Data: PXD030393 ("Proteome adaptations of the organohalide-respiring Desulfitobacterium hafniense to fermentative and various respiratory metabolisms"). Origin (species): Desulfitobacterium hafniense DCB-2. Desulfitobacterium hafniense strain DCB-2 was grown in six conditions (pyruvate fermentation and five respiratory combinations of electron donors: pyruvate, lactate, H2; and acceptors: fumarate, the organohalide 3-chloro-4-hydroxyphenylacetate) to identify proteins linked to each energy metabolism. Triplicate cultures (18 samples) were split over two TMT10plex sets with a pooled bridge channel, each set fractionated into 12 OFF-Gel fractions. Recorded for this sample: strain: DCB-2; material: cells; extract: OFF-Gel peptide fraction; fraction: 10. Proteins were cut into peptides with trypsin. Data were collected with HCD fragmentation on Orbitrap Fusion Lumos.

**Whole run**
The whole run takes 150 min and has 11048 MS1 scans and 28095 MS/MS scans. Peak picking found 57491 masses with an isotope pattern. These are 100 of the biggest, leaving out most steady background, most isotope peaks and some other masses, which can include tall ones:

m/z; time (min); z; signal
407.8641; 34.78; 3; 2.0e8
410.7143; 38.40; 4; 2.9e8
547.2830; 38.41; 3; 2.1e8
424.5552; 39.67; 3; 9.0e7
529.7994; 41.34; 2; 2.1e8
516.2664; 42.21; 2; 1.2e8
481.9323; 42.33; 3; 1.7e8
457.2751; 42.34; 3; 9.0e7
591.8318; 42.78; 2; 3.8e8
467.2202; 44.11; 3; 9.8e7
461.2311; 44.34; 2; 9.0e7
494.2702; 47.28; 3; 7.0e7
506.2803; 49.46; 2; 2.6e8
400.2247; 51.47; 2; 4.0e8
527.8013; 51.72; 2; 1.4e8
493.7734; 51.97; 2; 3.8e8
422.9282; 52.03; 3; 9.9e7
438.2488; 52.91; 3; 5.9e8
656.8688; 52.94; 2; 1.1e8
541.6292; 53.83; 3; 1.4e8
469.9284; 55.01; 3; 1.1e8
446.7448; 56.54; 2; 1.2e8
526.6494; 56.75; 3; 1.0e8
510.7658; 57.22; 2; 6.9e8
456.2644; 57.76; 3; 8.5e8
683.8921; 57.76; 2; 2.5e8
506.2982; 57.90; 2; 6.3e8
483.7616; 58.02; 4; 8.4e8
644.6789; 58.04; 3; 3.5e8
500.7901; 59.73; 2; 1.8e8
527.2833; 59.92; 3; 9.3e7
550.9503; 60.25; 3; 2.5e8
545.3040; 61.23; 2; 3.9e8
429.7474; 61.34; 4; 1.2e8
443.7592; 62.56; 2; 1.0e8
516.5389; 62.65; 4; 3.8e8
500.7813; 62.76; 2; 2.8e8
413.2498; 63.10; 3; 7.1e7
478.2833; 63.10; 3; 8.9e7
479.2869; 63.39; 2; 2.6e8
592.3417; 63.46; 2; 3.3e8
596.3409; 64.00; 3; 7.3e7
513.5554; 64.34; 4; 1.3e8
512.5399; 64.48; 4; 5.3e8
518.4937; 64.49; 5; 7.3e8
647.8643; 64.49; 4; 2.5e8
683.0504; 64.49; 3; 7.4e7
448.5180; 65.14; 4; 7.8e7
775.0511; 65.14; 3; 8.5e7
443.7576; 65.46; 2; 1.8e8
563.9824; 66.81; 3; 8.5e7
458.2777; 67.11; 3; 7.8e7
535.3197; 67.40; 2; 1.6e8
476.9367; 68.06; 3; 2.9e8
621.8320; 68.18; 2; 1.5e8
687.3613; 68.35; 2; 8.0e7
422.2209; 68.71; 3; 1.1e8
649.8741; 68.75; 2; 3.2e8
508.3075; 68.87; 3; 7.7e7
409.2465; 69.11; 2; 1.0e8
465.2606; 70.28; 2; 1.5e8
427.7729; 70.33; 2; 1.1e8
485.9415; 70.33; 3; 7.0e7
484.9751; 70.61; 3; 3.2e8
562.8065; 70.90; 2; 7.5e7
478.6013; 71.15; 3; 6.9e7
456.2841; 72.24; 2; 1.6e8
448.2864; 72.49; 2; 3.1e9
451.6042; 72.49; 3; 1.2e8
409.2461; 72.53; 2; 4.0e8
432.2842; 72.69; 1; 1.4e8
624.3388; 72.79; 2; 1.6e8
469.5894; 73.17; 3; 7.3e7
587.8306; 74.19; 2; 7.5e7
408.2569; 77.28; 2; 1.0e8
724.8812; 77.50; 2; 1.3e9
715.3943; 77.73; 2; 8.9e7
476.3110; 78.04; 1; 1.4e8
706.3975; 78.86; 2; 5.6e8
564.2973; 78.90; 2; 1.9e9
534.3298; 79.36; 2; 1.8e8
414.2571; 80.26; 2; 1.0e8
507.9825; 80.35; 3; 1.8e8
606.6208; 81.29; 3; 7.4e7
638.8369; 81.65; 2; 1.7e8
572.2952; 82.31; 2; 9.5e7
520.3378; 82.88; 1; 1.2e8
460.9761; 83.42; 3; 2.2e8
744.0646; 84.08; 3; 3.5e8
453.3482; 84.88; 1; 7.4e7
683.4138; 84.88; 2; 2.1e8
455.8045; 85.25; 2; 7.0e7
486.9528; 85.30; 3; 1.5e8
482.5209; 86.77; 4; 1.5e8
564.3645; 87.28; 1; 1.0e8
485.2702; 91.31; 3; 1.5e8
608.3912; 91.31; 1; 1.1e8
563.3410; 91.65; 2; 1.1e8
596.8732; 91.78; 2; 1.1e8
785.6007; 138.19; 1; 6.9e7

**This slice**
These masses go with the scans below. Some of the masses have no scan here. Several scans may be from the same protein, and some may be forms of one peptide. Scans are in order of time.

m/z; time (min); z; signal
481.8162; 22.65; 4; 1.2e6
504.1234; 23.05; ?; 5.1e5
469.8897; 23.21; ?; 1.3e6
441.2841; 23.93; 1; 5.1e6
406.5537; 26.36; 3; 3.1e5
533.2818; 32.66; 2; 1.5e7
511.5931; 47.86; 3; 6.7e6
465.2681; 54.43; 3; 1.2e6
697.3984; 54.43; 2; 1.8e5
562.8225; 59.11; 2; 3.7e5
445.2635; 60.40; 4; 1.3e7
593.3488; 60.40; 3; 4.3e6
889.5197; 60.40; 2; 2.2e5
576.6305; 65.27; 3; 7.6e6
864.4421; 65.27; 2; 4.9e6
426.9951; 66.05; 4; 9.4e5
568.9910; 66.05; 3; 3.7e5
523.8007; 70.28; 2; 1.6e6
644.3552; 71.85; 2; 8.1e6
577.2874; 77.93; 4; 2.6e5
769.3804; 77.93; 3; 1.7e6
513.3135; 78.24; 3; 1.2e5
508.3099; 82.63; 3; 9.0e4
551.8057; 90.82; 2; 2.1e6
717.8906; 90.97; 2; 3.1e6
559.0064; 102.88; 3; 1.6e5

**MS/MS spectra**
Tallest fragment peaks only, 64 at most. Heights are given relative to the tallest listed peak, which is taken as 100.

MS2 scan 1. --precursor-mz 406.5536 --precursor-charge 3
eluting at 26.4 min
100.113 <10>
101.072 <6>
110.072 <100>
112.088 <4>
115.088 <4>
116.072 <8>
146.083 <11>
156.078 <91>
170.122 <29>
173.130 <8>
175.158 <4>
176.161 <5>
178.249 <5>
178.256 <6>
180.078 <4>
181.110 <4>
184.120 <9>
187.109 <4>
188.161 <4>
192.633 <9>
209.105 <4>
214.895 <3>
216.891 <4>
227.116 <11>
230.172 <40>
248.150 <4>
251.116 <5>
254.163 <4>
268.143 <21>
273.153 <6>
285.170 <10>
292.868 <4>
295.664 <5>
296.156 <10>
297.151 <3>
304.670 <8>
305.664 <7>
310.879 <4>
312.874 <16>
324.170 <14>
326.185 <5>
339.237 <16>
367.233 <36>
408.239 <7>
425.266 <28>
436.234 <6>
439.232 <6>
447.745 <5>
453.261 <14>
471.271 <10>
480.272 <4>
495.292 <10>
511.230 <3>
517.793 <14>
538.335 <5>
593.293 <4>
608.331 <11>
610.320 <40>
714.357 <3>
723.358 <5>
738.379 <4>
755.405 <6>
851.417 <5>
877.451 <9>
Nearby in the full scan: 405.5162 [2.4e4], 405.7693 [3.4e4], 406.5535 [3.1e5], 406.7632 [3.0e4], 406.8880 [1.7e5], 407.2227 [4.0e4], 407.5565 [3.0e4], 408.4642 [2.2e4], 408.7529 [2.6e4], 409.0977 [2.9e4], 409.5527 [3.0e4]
Match: [+229.1629]-HQDQRPAH
Chance of being right: 99%
Fragment ions: Imm-Q = 101.072, Imm-H = 110.072, Imm-R-NH3 = 112.088, y1 = 156.078, b1++ = 184.120, y2-H2O = 209.105, y2 = 227.116, cleaved tag = 230.172, b2++ = 248.150, internal RP = 254.163, internal QR = 285.170, y5-NH3++ = 296.156, b3-NH3++ = 297.151, y5++ = 304.670, b3++ = 305.664, y3 = 324.170, a1 = 339.237, b1 = 367.233, b5-NH3++ = 439.232, b5++ = 447.745, internal QRPA = 453.261, y4 = 480.272, b2 = 495.292, b3-NH3 = 593.293, y5 = 608.331, b3 = 610.320, y6 = 723.358, b4 = 738.379, y7 = 851.417, b5-NH3 = 877.451

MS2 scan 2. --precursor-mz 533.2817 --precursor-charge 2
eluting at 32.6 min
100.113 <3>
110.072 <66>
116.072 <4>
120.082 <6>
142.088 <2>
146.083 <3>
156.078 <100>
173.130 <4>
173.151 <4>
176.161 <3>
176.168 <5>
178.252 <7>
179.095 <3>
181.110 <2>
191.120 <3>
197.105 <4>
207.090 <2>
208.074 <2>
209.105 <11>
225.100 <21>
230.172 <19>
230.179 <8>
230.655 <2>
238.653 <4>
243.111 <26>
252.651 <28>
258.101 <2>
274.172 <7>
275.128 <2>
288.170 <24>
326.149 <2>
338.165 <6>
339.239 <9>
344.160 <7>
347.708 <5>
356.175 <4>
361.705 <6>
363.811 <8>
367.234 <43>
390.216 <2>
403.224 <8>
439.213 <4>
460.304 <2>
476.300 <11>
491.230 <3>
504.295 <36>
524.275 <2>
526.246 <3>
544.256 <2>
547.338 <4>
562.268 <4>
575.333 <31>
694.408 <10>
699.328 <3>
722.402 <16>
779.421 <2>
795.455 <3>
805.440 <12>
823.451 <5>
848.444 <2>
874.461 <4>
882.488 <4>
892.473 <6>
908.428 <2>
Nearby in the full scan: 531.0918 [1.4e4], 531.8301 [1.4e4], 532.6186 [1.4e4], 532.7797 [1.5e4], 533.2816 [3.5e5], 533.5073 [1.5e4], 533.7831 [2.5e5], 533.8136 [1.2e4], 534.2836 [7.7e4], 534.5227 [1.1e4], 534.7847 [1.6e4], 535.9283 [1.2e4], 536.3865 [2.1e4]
Match: [+229.1629]-HHAFTSH
Chance of being right: 99%
Fragment ions: Imm-H = 110.072, Imm-F = 120.082, y1 = 156.078, internal HA-CO = 181.110, internal HA = 209.105, y2-H2O = 225.100, cleaved tag = 230.172, y2 = 243.111, y3-H2O = 326.149, a1 = 339.239, y3 = 344.160, internal HAF = 356.175, b4++ = 361.705, b1 = 367.234, b5-H2O++ = 403.224, a2 = 476.300, y4 = 491.230, b2 = 504.295, precursor-H2O++ = 524.275, y5-H2O = 544.256, a3 = 547.338, y5 = 562.268, b3 = 575.333, a4 = 694.408, y6 = 699.328, b4 = 722.402, a5 = 795.455, b5-H2O = 805.440, b5 = 823.451, b6-H2O = 892.473

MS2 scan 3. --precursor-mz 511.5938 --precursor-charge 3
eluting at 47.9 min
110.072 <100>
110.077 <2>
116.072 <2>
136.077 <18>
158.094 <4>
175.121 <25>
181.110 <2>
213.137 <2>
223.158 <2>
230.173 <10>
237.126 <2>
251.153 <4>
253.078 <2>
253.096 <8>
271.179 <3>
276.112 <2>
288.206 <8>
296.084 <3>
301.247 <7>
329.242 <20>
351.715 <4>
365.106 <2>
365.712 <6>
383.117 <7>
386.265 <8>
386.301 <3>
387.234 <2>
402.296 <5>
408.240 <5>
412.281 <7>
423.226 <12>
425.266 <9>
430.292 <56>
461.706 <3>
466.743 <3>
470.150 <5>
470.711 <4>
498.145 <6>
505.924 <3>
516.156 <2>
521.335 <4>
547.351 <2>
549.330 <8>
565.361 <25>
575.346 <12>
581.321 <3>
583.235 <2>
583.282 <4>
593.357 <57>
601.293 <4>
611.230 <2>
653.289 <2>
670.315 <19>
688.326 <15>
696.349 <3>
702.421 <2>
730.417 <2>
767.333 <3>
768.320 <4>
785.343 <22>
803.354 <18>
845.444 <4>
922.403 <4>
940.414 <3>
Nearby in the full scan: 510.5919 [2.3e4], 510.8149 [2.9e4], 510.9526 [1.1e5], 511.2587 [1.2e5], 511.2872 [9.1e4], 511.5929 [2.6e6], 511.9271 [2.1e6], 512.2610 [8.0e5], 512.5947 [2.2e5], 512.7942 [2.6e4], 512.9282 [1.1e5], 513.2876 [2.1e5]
Match: unidentified

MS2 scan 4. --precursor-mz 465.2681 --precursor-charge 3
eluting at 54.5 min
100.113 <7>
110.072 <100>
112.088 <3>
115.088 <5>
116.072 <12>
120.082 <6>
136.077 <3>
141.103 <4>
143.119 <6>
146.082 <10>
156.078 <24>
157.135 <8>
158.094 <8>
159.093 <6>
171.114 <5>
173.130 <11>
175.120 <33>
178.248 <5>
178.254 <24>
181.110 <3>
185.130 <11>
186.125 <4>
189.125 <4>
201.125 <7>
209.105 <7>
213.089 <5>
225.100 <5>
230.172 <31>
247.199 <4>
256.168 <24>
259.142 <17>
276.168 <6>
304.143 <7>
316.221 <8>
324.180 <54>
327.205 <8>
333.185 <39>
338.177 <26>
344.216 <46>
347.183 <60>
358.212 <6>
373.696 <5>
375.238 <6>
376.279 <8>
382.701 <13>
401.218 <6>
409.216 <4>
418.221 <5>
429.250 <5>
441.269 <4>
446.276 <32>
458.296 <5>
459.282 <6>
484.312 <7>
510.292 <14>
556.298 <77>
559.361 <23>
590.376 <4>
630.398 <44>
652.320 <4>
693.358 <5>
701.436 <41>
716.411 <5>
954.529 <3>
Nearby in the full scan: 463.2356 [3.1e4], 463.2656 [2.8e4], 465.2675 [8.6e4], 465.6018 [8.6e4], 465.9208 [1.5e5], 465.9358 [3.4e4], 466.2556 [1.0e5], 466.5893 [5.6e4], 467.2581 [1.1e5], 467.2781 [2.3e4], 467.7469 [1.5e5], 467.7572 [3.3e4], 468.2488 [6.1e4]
Match: [+229.1629]-NPN[+0.9840]HAAIAVTR
Chance of being right: 99%
Fragment ions: Imm-H = 110.072, Imm-R-NH3 = 112.088, internal AV-CO = 143.119, internal AI-CO = 157.135, y1-NH3 = 158.094, internal AV = 171.114, internal VT-CO = 173.130, y1 = 175.120, internal HA-CO = 181.110, internal AI = 185.130, internal VT = 201.125, internal HA = 209.105, internal PN[+0.9840] = 213.089, cleaved tag = 230.172, internal AAI = 256.168, y2-NH3 = 259.142, y2 = 276.168, a1 = 316.221, internal AAIA = 327.205, b4-H2O++ = 338.177, b1 = 344.216, b4++ = 347.183, y3-NH3 = 358.212, b5-H2O++ = 373.696, y3 = 375.238, b5++ = 382.701, b6-H2O++ = 409.216, b6++ = 418.221, y4-NH3 = 429.250, b2 = 441.269, y4 = 446.276, b3 = 556.298, y5 = 559.361, y6 = 630.398, b4 = 693.358, y7 = 701.436

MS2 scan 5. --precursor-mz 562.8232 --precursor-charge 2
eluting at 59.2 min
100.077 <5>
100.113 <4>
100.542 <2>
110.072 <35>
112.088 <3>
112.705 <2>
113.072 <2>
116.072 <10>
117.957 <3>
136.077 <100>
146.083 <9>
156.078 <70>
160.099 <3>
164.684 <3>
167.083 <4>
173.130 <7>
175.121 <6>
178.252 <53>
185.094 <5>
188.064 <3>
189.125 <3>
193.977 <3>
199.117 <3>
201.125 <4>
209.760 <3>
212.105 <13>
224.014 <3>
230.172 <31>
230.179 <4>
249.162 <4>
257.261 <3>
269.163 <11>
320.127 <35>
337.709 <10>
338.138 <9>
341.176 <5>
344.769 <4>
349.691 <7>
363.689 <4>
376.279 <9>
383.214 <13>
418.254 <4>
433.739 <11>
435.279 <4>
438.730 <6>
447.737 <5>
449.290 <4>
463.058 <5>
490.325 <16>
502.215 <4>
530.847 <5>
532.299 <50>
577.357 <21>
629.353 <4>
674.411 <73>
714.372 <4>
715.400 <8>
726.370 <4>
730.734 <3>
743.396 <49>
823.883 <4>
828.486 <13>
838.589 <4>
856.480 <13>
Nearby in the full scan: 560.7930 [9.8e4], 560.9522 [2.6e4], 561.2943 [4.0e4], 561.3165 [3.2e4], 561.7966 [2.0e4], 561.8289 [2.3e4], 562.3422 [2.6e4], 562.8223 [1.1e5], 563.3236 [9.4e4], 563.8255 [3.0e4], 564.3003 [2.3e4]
Match: [+229.1629]-TSNPNIIH
Chance of being right: 98%
Fragment ions: Imm-H = 110.072, y1 = 156.078, cleaved tag = 230.172, y2 = 269.163, b2 = 418.254, b3 = 532.299, b4 = 629.353, a5 = 715.400, b5-NH3 = 726.370, b5 = 743.396, a6 = 828.486, b6 = 856.480

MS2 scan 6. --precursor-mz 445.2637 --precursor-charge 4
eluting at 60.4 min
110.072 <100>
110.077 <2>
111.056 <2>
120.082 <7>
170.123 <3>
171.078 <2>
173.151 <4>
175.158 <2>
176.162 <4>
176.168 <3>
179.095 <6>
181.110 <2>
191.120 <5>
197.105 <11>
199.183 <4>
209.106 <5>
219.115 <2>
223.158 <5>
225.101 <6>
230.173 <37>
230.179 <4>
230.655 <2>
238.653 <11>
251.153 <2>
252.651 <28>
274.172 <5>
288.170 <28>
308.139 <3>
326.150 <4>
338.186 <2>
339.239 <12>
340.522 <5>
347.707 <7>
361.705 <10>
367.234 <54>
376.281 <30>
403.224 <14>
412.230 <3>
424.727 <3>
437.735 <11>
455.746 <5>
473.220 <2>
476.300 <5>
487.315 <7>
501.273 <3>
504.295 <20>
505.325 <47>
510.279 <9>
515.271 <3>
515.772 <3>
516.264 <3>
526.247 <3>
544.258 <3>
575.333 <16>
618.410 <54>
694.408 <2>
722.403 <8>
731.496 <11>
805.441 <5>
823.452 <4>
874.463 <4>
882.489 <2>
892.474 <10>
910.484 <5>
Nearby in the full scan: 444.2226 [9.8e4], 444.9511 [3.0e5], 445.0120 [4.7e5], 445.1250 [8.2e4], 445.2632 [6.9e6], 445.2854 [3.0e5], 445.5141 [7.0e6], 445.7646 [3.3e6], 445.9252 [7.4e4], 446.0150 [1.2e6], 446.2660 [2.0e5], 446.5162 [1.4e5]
Relative to scan 2, this peptide measures about 712.48 Da heavier. Shared peaks include scan 2's b1, b2, b3, b4, b4++ and b5.
Match: [+229.1629]-HHAFTSHILEK[+229.1629]
Chance of being right: 99%
Fragment ions: Imm-H = 110.072, Imm-F = 120.082, internal HA-CO = 181.110, internal AF-CO = 191.120, internal SH-CO = 197.105, internal HA = 209.106, internal AF = 219.115, internal HI-CO = 223.158, internal SH = 225.101, cleaved tag = 230.173, internal HI = 251.153, b2++ = 252.651, b3++ = 288.170, internal TSH-H2O = 308.139, internal TSH = 326.150, internal SHI = 338.186, a1 = 339.239, b4++ = 361.705, b1 = 367.234, y1 = 376.281, b5-H2O++ = 403.224, b5++ = 412.230, b6++ = 455.746, internal FTSH = 473.220, a2 = 476.300, y2-H2O = 487.315, b2 = 504.295, y2 = 505.325, b7-H2O++ = 515.271, b7-H2O++ isotope = 515.772, b3 = 575.333, y3 = 618.410, a4 = 694.408, b4 = 722.403, y4 = 731.496, b5-H2O = 805.441, b5 = 823.452, a6 = 882.489, b6-H2O = 892.474, b6 = 910.484

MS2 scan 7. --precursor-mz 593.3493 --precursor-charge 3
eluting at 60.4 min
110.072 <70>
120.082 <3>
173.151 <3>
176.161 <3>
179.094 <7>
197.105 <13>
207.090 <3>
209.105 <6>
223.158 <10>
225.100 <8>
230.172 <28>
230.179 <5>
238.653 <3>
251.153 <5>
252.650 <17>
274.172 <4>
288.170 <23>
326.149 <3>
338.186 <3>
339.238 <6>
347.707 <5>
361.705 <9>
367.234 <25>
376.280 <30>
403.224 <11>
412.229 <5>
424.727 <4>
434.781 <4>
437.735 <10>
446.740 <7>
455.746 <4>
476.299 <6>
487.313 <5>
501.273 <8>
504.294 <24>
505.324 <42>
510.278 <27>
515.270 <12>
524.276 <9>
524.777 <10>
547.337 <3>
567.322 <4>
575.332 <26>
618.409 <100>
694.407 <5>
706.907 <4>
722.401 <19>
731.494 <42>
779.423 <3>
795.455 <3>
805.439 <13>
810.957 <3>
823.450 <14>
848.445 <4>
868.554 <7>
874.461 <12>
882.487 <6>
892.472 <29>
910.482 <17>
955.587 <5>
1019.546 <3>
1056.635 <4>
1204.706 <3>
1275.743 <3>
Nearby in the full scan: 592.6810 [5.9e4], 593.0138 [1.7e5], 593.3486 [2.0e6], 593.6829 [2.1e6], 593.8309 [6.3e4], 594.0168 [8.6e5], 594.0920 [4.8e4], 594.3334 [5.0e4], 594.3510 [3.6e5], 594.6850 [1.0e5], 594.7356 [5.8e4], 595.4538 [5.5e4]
The same neutral mass as scan 6, in a different charge state and at about the same time. Shared peaks include that scan's b5, b5++, b6, b6++, y1, y2, y3 and y4.
Match: [+229.1629]-HHAFTSHILEK[+229.1629]
Chance of being right: 99%
Fragment ions: Imm-H = 110.072, Imm-F = 120.082, internal SH-CO = 197.105, internal SH-H2O = 207.090, internal HA = 209.105, internal HI-CO = 223.158, internal SH = 225.100, cleaved tag = 230.172, internal HI = 251.153, b2++ = 252.650, b3++ = 288.170, internal TSH = 326.149, internal SHI = 338.186, a1 = 339.238, b4++ = 361.705, b1 = 367.234, y1 = 376.280, b5-H2O++ = 403.224, b5++ = 412.229, y5++ = 434.781, b6-H2O++ = 446.740, b6++ = 455.746, a2 = 476.299, y2-H2O = 487.313, b2 = 504.294, y2 = 505.324, b7-H2O++ = 515.270, b7++ = 524.276, b7++ isotope = 524.777, a3 = 547.337, b3 = 575.332, y3 = 618.409, a4 = 694.407, b4 = 722.401, y4 = 731.494, a5 = 795.455, b5-H2O = 805.439, b5 = 823.450, y5 = 868.554, a6 = 882.487, b6-H2O = 892.472, b6 = 910.482, y6 = 955.587, y7 = 1056.635

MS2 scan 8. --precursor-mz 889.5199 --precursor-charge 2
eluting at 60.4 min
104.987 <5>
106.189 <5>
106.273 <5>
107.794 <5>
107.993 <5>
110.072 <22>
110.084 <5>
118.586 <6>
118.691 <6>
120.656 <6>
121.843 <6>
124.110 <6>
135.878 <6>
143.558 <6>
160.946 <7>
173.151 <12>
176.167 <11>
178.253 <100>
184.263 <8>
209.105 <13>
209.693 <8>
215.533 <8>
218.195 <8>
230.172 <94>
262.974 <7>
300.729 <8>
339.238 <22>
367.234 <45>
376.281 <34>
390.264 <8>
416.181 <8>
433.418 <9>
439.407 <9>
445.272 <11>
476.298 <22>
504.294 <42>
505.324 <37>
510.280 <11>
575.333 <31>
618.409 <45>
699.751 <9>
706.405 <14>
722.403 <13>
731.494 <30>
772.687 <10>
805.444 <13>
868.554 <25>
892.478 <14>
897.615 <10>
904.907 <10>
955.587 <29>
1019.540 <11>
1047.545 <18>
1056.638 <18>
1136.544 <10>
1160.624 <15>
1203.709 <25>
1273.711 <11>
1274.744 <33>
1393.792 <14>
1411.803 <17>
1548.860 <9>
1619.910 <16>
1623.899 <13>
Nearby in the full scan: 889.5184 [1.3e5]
Same neutral mass as scan 6, in a different charge state and at about the same time. The peaks in common include scan 6's b1, b2, b3, b4, y1, y2, y3 and y4.
Match: [+229.1629]-HHAFTSHILEK[+229.1629]
Chance of being right: 99%
Fragment ions: Imm-H = 110.072, internal HA = 209.105, cleaved tag = 230.172, a1 = 339.238, b1 = 367.234, y1 = 376.281, a2 = 476.298, b2 = 504.294, y2 = 505.324, b3 = 575.333, y3 = 618.409, y10++ = 706.405, b4 = 722.403, y4 = 731.494, b5-H2O = 805.444, y5 = 868.554, b6-H2O = 892.478, y6 = 955.587, b7 = 1047.545, y7 = 1056.638, b8 = 1160.624, y8 = 1203.709, b9 = 1273.711, y9 = 1274.744, y10-H2O = 1393.792, y10 = 1411.803

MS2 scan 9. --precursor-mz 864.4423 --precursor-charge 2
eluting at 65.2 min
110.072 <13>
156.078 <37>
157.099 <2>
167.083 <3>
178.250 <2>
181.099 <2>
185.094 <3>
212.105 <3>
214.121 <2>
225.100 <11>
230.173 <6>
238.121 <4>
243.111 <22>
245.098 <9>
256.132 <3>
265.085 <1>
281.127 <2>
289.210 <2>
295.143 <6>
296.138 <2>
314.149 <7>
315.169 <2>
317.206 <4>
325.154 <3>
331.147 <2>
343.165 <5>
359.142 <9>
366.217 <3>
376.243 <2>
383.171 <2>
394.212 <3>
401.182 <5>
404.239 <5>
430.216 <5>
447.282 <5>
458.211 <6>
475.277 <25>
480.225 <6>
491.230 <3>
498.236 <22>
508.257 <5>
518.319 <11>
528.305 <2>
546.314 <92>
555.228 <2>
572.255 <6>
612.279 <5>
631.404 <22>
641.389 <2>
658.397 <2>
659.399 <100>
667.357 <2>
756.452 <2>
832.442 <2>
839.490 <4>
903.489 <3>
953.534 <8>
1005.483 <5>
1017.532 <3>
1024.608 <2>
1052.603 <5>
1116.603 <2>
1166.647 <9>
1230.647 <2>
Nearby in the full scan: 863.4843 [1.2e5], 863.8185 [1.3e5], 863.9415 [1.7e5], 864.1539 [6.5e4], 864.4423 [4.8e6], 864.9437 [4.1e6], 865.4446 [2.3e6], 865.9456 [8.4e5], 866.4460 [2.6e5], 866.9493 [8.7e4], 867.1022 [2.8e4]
Match: [+229.1629]-SSAAIPM[+15.9949]NVNPSASH
Chance of being right: 98%
Fragment ions: Imm-H = 110.072, y1 = 156.078, internal PS-CO = 157.099, internal PS-H2O = 167.083, internal PS = 185.094, internal NP = 212.105, internal NV = 214.121, y2-H2O = 225.100, cleaved tag = 230.173, internal PSA-H2O = 238.121, y2 = 243.111, internal PM[+15.9949] = 245.098, internal PSA = 256.132, a1 = 289.210, y3-H2O = 296.138, y3 = 314.149, b1 = 317.206, internal PSAS = 343.165, internal PM[+15.9949]N = 359.142, a2 = 376.243, y4-H2O = 383.171, y4 = 401.182, b2 = 404.239, a3 = 447.282, internal PM[+15.9949]NV = 458.211, b3 = 475.277, y5-H2O = 480.225, y5 = 498.236, a4 = 518.319, b4-H2O = 528.305, b4 = 546.314, internal PM[+15.9949]NVN = 572.255, y6 = 612.279, a5 = 631.404, b5-H2O = 641.389, b5 = 659.399, b6 = 756.452, precursor-CH4SO++ = 832.442, b7-CH4SO = 839.490, b7 = 903.489, b8-CH4SO = 953.534, y10-CH4SO = 1005.483, b8 = 1017.532, b9-CH4SO = 1052.603, b9 = 1116.603, b10-CH4SO = 1166.647, b10 = 1230.647

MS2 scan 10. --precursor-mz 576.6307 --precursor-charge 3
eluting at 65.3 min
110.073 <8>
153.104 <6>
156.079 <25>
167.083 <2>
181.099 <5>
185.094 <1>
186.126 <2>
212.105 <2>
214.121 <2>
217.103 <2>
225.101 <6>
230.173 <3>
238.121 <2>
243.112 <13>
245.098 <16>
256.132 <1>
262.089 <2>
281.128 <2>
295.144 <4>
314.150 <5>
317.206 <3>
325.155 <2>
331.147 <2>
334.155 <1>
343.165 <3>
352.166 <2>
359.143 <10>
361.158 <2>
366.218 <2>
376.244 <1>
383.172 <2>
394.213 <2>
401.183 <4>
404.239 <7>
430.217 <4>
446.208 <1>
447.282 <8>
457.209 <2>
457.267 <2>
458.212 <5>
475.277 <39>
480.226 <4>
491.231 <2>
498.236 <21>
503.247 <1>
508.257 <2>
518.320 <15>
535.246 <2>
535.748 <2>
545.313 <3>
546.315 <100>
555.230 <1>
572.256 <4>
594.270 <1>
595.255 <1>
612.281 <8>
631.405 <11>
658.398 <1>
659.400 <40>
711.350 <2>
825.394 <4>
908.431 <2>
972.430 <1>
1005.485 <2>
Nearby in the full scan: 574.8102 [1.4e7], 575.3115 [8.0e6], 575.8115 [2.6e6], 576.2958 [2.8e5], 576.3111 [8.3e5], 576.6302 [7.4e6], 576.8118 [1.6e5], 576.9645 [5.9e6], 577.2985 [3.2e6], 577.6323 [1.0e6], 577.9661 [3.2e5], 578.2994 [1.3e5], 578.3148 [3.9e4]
The same neutral mass as scan 9, at another charge and at about the same time. The peaks in common include that scan's b4, b5, y1, y2, y3, y4, y5 and y6.
Match: [+229.1629]-SSAAIPM[+15.9949]NVNPSASH
Chance of being right: 98%
Fragment ions: Imm-H = 110.073, y1 = 156.079, internal PS-H2O = 167.083, internal PS = 185.094, internal NV-CO = 186.126, internal NP = 212.105, internal NV = 214.121, internal PM[+15.9949]-CO = 217.103, y2-H2O = 225.101, cleaved tag = 230.173, internal PSA-H2O = 238.121, y2 = 243.112, internal PM[+15.9949] = 245.098, internal PSA = 256.132, internal M[+15.9949]N = 262.089, y3 = 314.150, b1 = 317.206, internal PSAS = 343.165, internal PM[+15.9949]N = 359.143, internal M[+15.9949]NV = 361.158, a2 = 376.244, y4-H2O = 383.172, y4 = 401.183, b2 = 404.239, a3 = 447.282, b3-H2O = 457.267, internal PM[+15.9949]NV = 458.212, b3 = 475.277, y5-H2O = 480.226, y5 = 498.236, y10-CH4SO++ = 503.247, a4 = 518.320, y10++ = 535.246, y10++ isotope = 535.748, b4 = 546.315, internal PM[+15.9949]NVN = 572.256, y6-H2O = 594.270, y6-NH3 = 595.255, y6 = 612.281, a5 = 631.405, b5 = 659.400, y7 = 711.350, y8 = 825.394, y9-CH4SO = 908.431, y9 = 972.430, y10-CH4SO = 1005.485

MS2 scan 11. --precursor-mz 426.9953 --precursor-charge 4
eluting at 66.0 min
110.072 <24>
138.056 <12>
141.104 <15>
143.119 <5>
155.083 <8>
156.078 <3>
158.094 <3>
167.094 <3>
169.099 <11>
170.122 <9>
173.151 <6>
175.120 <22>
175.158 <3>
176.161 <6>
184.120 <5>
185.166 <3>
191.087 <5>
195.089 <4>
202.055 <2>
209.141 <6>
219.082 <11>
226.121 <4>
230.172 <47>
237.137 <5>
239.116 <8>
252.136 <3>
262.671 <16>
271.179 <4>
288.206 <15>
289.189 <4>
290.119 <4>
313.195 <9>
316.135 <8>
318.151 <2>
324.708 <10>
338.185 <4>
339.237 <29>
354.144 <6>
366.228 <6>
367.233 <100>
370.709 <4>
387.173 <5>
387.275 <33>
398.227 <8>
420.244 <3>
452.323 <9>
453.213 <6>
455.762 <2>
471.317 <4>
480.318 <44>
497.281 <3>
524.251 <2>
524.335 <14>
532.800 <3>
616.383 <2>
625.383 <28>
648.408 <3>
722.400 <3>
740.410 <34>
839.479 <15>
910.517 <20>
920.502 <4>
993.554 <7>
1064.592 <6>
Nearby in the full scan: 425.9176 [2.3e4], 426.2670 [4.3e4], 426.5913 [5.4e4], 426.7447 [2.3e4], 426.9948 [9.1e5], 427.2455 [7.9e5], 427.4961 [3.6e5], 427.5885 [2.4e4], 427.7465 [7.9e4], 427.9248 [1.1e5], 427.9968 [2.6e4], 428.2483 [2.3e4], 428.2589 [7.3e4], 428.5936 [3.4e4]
Match: [+229.1629]-HIPAM[+15.9949]AVDTHVLR
Chance of being right: 99%
Fragment ions: Imm-H = 110.072, internal PA-CO = 141.104, y1-NH3 = 158.094, internal PA = 169.099, y1 = 175.120, b1++ = 184.120, internal AM[+15.9949]-CO = 191.087, internal HV-CO = 209.141, internal AM[+15.9949] = 219.082, cleaved tag = 230.172, internal HV = 237.137, internal TH = 239.116, y4++ = 262.671, y2-NH3 = 271.179, y2 = 288.206, b3++ = 289.189, internal AM[+15.9949]A = 290.119, y5++ = 313.195, internal PAM[+15.9949] = 316.135, internal M[+15.9949]AV = 318.151, b4++ = 324.708, internal THV = 338.185, a1 = 339.237, internal DTH = 354.144, b1 = 367.233, y6++ = 370.709, internal PAM[+15.9949]A = 387.173, y3 = 387.275, b5++ = 398.227, y7++ = 420.244, a2 = 452.323, internal VDTH = 453.213, y8++ = 455.762, b2 = 480.318, y4 = 524.335, y5 = 625.383, b4 = 648.408, y6-H2O = 722.400, y6 = 740.410, y7 = 839.479, y8 = 910.517, y9-CH4SO = 993.554, y10-CH4SO = 1064.592

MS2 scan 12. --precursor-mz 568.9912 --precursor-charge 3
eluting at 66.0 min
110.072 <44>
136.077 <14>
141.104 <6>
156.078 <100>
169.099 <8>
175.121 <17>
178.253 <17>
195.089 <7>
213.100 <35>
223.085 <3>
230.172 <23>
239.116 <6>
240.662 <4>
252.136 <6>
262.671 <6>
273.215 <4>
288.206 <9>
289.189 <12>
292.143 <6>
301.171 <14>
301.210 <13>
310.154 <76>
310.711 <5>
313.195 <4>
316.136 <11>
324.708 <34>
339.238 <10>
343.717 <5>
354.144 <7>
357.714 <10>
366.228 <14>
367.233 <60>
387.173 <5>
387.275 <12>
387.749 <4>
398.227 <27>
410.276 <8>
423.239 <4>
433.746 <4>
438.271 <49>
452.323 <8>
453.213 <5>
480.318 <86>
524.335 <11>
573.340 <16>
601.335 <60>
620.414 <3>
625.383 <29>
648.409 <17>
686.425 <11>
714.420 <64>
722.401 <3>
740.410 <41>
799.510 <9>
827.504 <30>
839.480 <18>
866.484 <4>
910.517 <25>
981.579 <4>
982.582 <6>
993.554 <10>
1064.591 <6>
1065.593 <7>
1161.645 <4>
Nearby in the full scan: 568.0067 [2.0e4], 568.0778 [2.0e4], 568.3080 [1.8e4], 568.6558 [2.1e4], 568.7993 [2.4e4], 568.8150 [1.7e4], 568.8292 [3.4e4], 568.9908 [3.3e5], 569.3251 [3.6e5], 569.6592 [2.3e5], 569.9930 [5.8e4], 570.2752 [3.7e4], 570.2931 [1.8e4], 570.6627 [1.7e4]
Same neutral mass as scan 11, in a different charge state and at about the same time. Shared peaks include that scan's y3, y4, y4++, y5, y5++, y6, y7 and y8.
Match: [+229.1629]-HIPAM[+15.9949]AVDTHVLR
Chance of being right: 99%
Fragment ions: Imm-H = 110.072, internal PA-CO = 141.104, internal PA = 169.099, y1 = 175.121, cleaved tag = 230.172, internal TH = 239.116, b2++ = 240.662, y4++ = 262.671, y2 = 288.206, b3++ = 289.189, y5++ = 313.195, internal PAM[+15.9949] = 316.136, b4++ = 324.708, a1 = 339.238, internal DTH = 354.144, b1 = 367.233, internal PAM[+15.9949]A = 387.173, y3 = 387.275, b5++ = 398.227, b6++ = 433.746, a2 = 452.323, internal VDTH = 453.213, b2 = 480.318, y4 = 524.335, a4 = 620.414, y5 = 625.383, b4 = 648.409, y6-H2O = 722.401, y6 = 740.410, y7 = 839.480, b6 = 866.484, y8 = 910.517, y9-CH4SO = 993.554, y10-CH4SO = 1064.591, y10-CH4SO isotope = 1065.593, y11-CH4SO = 1161.645

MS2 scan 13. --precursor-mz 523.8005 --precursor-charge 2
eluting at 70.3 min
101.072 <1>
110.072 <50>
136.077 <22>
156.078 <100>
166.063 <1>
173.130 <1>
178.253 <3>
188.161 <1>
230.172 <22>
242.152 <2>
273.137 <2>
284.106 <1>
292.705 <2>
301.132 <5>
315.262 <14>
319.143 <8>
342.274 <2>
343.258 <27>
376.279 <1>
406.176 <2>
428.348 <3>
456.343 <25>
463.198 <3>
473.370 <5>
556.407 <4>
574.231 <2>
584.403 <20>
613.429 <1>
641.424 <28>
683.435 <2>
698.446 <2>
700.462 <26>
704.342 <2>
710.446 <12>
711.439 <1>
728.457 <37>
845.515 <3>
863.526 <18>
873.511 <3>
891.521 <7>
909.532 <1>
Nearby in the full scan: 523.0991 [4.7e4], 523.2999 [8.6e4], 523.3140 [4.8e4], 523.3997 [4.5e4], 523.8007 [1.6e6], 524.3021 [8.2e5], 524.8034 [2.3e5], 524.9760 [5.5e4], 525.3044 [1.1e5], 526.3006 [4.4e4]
Match: [+229.1629]-ILQGSYH
Chance of being right: 99%
Fragment ions: Imm-Q = 101.072, Imm-H = 110.072, Imm-Y = 136.077, y1 = 156.078, cleaved tag = 230.172, internal LQ = 242.152, y2-H2O = 301.132, a1 = 315.262, y2 = 319.143, b1 = 343.258, y3 = 406.176, a2 = 428.348, b2 = 456.343, y4 = 463.198, a3 = 556.407, y5-NH3 = 574.231, b3 = 584.403, a4 = 613.429, b4 = 641.424, a5 = 700.462, y6 = 704.342, b5-H2O = 710.446, b5 = 728.457, a6 = 863.526, b6-H2O = 873.511, b6 = 891.521

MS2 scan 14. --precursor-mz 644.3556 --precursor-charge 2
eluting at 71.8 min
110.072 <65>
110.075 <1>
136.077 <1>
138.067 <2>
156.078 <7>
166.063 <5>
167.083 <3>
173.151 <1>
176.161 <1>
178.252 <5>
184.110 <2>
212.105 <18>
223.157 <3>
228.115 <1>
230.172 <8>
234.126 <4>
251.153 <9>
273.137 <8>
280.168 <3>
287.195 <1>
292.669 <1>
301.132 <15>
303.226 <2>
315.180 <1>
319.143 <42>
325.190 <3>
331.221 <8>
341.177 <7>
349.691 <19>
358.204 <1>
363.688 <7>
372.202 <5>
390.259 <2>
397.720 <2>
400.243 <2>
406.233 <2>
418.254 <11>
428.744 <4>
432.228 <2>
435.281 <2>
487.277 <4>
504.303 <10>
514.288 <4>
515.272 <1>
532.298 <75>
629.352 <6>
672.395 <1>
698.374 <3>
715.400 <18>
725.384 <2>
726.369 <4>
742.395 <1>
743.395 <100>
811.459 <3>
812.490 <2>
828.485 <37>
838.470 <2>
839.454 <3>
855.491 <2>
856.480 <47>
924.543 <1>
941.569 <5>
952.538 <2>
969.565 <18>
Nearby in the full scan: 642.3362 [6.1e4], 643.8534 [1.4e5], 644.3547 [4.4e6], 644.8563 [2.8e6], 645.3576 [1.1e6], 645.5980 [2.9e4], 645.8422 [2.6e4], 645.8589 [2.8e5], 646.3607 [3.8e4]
Compared with scan 5, this peptide measures about 163.06 Da heavier. The peaks in common include that scan's b2, b3, b4, b5 and b6. Moved by the same mass: scan 5's y1 to 319.143 (y2 here), y2 to 432.228 (y3 here).
Match: [+229.1629]-TSNPNIIHY
Chance of being right: 99%
Fragment ions: Imm-H = 110.072, Imm-Y = 136.077, internal NP-CO = 184.110, internal NP = 212.105, internal IH-CO = 223.157, cleaved tag = 230.172, internal IH = 251.153, y2-H2O = 301.132, a1 = 303.226, y2 = 319.143, internal PNI = 325.190, b1 = 331.221, a2 = 390.259, b2-H2O = 400.243, b2 = 418.254, y3 = 432.228, a3 = 504.303, b3-H2O = 514.288, b3-NH3 = 515.272, b3 = 532.298, b4 = 629.352, a5 = 715.400, b5-H2O = 725.384, b5-NH3 = 726.369, b5 = 743.395, a6 = 828.485, b6-H2O = 838.470, b6-NH3 = 839.454, b6 = 856.480, a7 = 941.569, b7-NH3 = 952.538, b7 = 969.565

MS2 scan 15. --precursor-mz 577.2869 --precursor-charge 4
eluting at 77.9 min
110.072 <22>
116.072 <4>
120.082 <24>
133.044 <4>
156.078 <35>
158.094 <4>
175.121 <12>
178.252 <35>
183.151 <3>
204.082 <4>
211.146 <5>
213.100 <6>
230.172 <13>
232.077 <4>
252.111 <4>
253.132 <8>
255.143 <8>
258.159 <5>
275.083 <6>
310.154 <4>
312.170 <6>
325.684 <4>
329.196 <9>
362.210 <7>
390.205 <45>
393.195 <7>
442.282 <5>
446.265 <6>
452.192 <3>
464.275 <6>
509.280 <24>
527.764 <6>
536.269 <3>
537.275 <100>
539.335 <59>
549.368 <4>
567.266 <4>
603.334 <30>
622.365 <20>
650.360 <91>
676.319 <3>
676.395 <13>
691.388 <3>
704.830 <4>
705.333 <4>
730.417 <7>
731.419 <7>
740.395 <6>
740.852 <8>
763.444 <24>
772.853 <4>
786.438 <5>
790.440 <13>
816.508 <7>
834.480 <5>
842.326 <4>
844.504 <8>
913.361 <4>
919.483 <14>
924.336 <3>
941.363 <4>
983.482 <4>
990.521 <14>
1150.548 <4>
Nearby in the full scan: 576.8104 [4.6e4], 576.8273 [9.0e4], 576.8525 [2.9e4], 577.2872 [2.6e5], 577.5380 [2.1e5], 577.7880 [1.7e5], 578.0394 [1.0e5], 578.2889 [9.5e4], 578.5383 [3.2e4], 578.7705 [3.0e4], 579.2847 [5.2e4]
Match: [+229.1629]-C[+57.0215]FLIAGSNC[+57.0215]AENHPIAM[+15.9949]R
Chance of being right: 99%
Fragment ions: Imm-H = 110.072, Imm-F = 120.082, Imm-C(cam) = 133.044, y1-NH3 = 158.094, y1 = 175.121, internal PI-CO = 183.151, internal C[+57.0215]A-CO = 204.082, internal PI = 211.146, cleaved tag = 230.172, internal C[+57.0215]A = 232.077, internal NH = 252.111, y2-CH4SO = 258.159, internal NC[+57.0215] = 275.083, y3-CH4SO = 329.196, a1 = 362.210, b1 = 390.205, y3 = 393.195, y4-CH4SO = 442.282, internal AENH = 452.192, a2 = 509.280, y9++ = 527.764, b2 = 537.275, y5-CH4SO = 539.335, y5 = 603.334, a3 = 622.365, b3 = 650.360, y6-CH4SO = 676.395, y6 = 740.395, b4 = 763.444, y7-CH4SO = 790.440, b5 = 834.480, y8-CH4SO = 919.483, y8 = 983.482, y9-CH4SO = 990.521, y10-CH4SO = 1150.548

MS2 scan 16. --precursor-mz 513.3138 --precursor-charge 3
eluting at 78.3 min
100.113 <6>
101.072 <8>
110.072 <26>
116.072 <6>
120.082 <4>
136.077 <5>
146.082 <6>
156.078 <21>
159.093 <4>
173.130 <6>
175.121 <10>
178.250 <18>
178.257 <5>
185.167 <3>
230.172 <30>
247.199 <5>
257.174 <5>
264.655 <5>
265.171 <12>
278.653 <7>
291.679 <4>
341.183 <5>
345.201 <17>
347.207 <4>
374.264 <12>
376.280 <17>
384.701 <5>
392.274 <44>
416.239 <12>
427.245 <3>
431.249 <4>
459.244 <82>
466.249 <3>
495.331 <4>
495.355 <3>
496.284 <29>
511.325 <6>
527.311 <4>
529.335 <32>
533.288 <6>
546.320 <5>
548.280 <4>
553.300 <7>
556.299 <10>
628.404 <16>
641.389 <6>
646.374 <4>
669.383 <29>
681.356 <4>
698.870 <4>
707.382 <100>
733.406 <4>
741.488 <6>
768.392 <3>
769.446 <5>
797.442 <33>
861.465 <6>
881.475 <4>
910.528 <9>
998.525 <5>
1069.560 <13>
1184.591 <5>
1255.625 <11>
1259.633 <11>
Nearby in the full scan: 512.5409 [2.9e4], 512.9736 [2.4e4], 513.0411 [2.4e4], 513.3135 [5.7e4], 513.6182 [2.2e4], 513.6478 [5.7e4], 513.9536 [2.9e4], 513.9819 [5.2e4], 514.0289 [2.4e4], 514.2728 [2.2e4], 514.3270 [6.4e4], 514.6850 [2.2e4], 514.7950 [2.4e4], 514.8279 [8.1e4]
Match: [+229.1629]-DNPLQIVH[+15.9949]K[+229.1629]
Chance of being right: 90%
Fragment ions: Imm-Q = 101.072, Imm-H = 110.072, cleaved tag = 230.172, y2++ = 265.171, b1 = 345.201, y1 = 376.280, a2 = 431.249, b2 = 459.244, y2-H2O = 511.325, y2 = 529.335, b3 = 556.299, y3 = 628.404, a4 = 641.389, b4 = 669.383, y4 = 741.488, a5 = 769.446, b5 = 797.442, b6 = 910.528

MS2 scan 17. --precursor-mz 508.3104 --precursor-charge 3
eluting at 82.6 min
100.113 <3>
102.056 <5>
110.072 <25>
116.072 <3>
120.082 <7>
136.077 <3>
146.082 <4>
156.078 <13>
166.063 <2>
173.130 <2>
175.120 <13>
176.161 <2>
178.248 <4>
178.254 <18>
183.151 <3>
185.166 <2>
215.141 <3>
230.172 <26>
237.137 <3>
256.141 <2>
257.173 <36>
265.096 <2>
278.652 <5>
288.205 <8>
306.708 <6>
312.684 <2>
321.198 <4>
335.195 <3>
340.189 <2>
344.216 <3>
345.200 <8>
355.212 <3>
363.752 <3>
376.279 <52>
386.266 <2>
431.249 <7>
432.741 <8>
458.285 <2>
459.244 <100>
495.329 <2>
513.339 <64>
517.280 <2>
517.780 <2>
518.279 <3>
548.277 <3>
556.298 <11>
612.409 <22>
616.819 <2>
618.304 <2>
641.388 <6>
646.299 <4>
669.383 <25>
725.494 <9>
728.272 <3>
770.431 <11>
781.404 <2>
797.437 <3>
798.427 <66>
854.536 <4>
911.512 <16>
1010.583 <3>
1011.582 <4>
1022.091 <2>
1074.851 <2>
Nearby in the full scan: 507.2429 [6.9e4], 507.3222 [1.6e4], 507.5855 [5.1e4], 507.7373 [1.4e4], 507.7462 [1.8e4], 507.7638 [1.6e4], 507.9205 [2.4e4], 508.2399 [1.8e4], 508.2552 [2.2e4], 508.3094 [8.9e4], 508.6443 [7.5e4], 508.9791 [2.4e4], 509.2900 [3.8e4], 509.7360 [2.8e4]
Against scan 16, this peptide measures about 15.01 Da lighter. Recurring here: scan 16's b1, b2, b3, b4 and y1.
Match: [+229.1629]-DNPLQ[+0.9840]IVHK[+229.1629]
Chance of being right: 99%
Fragment ions: Imm-H = 110.072, cleaved tag = 230.172, internal VH = 237.137, y2++ = 257.173, y3++ = 306.708, internal PLQ[+0.9840] = 340.189, b1 = 345.200, y1 = 376.279, a2 = 431.249, b2 = 459.244, y2-H2O = 495.329, y2 = 513.339, b3 = 556.298, y3 = 612.409, a4 = 641.388, b4 = 669.383, y4 = 725.494, a5 = 770.431, b5-NH3 = 781.404, b5 = 798.427, y5 = 854.536, b6 = 911.512, b7 = 1010.583

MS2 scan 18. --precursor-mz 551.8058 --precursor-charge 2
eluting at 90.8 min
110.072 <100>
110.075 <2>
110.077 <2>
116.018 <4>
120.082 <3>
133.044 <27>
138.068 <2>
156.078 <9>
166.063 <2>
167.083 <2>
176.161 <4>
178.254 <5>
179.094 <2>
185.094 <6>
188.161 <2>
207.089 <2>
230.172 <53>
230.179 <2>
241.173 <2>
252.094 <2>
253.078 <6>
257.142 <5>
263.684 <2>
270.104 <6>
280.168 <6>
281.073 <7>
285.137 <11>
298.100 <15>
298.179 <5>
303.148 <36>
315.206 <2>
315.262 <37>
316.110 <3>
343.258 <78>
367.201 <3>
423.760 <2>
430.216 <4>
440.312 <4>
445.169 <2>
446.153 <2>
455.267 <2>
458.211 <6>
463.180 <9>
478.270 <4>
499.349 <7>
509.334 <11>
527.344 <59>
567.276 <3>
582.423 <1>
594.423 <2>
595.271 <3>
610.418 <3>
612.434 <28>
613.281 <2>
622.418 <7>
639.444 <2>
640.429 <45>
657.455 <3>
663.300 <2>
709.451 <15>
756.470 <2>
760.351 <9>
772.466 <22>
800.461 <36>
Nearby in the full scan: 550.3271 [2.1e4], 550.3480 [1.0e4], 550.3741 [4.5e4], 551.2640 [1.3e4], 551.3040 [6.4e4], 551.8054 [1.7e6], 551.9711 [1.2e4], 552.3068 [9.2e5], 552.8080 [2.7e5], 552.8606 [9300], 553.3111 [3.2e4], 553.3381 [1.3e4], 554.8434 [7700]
Match: [+229.1629]-IPSIC[+57.0215]HF
Chance of being right: 90%
Fragment ions: Imm-H = 110.072, Imm-F = 120.082, Imm-C(cam) = 133.044, internal PS-H2O = 167.083, internal PS = 185.094, cleaved tag = 230.172, internal C[+57.0215]H-CO = 270.104, internal PSI-H2O = 280.168, y2-H2O = 285.137, internal C[+57.0215]H = 298.100, internal PSI = 298.179, y2 = 303.148, a1 = 315.262, b1 = 343.258, b2 = 440.312, y3-H2O = 445.169, internal PSIC[+57.0215] = 458.211, y3 = 463.180, a3 = 499.349, b3-H2O = 509.334, b3 = 527.344, internal PSIC[+57.0215]H = 595.271, a4 = 612.434, b4-H2O = 622.418, b4 = 640.429, y5 = 663.300, y6 = 760.351, a5 = 772.466, b5 = 800.461

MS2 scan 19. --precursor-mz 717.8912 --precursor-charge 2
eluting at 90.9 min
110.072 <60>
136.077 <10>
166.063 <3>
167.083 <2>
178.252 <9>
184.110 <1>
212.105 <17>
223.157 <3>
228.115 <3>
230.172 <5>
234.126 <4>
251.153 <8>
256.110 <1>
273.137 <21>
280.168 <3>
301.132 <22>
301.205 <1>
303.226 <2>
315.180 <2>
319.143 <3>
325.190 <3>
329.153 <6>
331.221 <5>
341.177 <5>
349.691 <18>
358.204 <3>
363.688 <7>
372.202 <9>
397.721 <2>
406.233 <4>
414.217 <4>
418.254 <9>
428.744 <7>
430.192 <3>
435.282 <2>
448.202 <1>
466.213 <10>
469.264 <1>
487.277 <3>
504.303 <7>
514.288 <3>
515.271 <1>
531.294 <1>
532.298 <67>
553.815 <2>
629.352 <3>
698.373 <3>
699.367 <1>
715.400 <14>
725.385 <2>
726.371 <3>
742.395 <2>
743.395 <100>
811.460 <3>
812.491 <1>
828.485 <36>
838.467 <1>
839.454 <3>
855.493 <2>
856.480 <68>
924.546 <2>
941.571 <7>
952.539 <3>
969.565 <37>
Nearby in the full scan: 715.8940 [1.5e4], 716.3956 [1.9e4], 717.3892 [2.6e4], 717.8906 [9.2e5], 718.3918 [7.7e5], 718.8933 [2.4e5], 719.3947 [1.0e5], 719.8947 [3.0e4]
Relative to scan 14, the neutral mass is about 147.07 Da heavier. Shared peaks include that scan's b1, b2, b3, b4, b5, b6 and b7. Shifted by that mass: that scan's y2 to 466.213 (y3 here).
Match: [+229.1629]-TSNPNIIHYF
Chance of being right: 99%
Fragment ions: Imm-H = 110.072, Imm-Y = 136.077, internal NP-CO = 184.110, internal NP = 212.105, internal IH-CO = 223.157, cleaved tag = 230.172, internal IH = 251.153, internal HY-CO = 273.137, internal HY = 301.132, a1 = 303.226, internal PNI = 325.190, y2 = 329.153, b1 = 331.221, internal IHY = 414.217, b2 = 418.254, y3-H2O = 448.202, y3 = 466.213, a3 = 504.303, b3-H2O = 514.288, b3-NH3 = 515.271, b3 = 532.298, b8++ = 553.815, b4 = 629.352, a5 = 715.400, b5-H2O = 725.385, b5-NH3 = 726.371, b5 = 743.395, a6 = 828.485, b6-H2O = 838.467, b6-NH3 = 839.454, b6 = 856.480, a7 = 941.571, b7-NH3 = 952.539, b7 = 969.565

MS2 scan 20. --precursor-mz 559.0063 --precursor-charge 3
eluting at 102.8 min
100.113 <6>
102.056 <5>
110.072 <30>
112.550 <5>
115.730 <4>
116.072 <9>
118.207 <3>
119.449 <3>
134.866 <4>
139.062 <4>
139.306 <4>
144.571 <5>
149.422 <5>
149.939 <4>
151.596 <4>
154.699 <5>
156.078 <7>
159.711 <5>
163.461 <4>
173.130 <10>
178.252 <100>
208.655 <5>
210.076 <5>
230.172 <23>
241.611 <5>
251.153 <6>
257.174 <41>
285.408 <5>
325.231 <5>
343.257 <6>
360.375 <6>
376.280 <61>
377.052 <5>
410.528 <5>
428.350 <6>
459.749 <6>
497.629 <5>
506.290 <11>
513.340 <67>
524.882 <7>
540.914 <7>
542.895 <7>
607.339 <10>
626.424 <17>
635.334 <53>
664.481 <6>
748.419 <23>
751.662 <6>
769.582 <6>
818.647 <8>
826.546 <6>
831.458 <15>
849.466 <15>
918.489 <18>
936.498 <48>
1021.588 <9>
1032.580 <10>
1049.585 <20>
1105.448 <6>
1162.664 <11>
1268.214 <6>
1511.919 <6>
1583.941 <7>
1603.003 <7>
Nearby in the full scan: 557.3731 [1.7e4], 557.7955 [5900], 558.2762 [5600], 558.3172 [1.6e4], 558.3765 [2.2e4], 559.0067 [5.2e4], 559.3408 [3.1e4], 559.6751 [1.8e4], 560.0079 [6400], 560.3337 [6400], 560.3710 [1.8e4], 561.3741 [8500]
Match: [+229.1629]-LM[+31.9898]EITSLLHK[+229.1629]
Chance of being right: 90%
Fragment ions: Imm-E = 102.056, Imm-H = 110.072, cleaved tag = 230.172, internal LH = 251.153, y2++ = 257.174, b1 = 343.257, y1 = 376.280, b2 = 506.290, y2 = 513.340, a3 = 607.339, y3 = 626.424, b3 = 635.334, b4 = 748.419, y5 = 826.546, b5-H2O = 831.458, b5 = 849.466, b6-H2O = 918.489, b6 = 936.498, a7 = 1021.588, b7 = 1049.585, b8 = 1162.664

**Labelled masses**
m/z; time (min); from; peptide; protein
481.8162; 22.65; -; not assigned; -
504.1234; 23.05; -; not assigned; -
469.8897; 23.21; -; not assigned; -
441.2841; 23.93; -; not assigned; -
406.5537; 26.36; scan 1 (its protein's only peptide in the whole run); [+229.1629]-HQDQRPAH; Adenosylcobinamide kinase (B8G2F4) (rests on one peptide)
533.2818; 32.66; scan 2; [+229.1629]-HHAFTSH; rpmI
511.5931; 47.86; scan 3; not assigned; -
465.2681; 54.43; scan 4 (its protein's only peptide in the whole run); [+229.1629]-NPN[+0.9840]HAAIAVTR; htpX (rests on one peptide)
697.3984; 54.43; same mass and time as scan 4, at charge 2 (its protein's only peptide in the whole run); [+229.1629]-NPN[+0.9840]HAAIAVTR; htpX (rests on one peptide)
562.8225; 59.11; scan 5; [+229.1629]-TSNPNIIH; HTH OST-type domain-containing protein (B8FW66)
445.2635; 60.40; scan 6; [+229.1629]-HHAFTSHILEK[+229.1629]; rpmI
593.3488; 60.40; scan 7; [+229.1629]-HHAFTSHILEK[+229.1629]; rpmI
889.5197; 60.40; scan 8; [+229.1629]-HHAFTSHILEK[+229.1629]; rpmI
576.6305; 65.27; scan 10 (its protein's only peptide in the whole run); [+229.1629]-SSAAIPM[+15.9949]NVNPSASH; htpX (rests on one peptide)
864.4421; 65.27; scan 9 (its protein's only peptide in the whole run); [+229.1629]-SSAAIPM[+15.9949]NVNPSASH; htpX (rests on one peptide)
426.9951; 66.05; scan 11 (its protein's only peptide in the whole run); [+229.1629]-HIPAM[+15.9949]AVDTHVLR; nth (rests on one peptide)
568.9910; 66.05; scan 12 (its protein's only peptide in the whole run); [+229.1629]-HIPAM[+15.9949]AVDTHVLR; nth (rests on one peptide)
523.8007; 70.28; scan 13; [+229.1629]-ILQGSYH; Beta-lactamase domain protein (B8G130)
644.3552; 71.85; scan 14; [+229.1629]-TSNPNIIHY; HTH OST-type domain-containing protein (B8FW66)
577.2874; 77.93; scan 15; [+229.1629]-C[+57.0215]FLIAGSNC[+57.0215]AENHPIAM[+15.9949]R; Formate dehydrogenase, alpha subunit (B8FUK6)
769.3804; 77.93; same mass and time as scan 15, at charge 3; [+229.1629]-C[+57.0215]FLIAGSNC[+57.0215]AENHPIAM[+15.9949]R; Formate dehydrogenase, alpha subunit (B8FUK6)
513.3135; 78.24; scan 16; [+229.1629]-DNPLQIVH[+15.9949]K[+229.1629]; Beta-lactamase domain protein (B8G130)
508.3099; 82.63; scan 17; [+229.1629]-DNPLQ[+0.9840]IVHK[+229.1629]; Beta-lactamase domain protein (B8G130)
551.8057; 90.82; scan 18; [+229.1629]-IPSIC[+57.0215]HF; Formate dehydrogenase, alpha subunit (B8FUK6)
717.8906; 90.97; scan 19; [+229.1629]-TSNPNIIHYF; HTH OST-type domain-containing protein (B8FW66)
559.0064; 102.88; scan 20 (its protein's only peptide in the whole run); [+229.1629]-LM[+31.9898]EITSLLHK[+229.1629]; PRC-barrel domain-containing protein (B8G023) (rests on one peptide)

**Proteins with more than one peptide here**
- Scans 2, 6, 7 and 8: 2 peptides of Large ribosomal subunit protein bL35 (rpmI, B8FZK1). These scans cover residues 25-35 of its 65 residues.
- Scans 4, 9 and 10: 2 peptides of Protease HtpX homolog (htpX, B8G2E4). These scans cover residues 107-117 and 236-250 of its 285 residues.
- Scans 5, 14 and 19: 3 peptides of HTH OST-type domain-containing protein (Dhaf_2652, B8FW66). These scans cover residues 236-245 of its 253 residues.
- Scans 13, 16 and 17: 2 peptides of Beta-lactamase domain protein (Dhaf_1187, B8G130). These scans cover residues 109-115 and 231-239 of its 396 residues.
- Scans 15 and 18: 2 peptides of Formate dehydrogenase, alpha subunit (Dhaf_4271, B8FUK6). These scans cover residues 45-51 and 220-237 of its 1016 residues.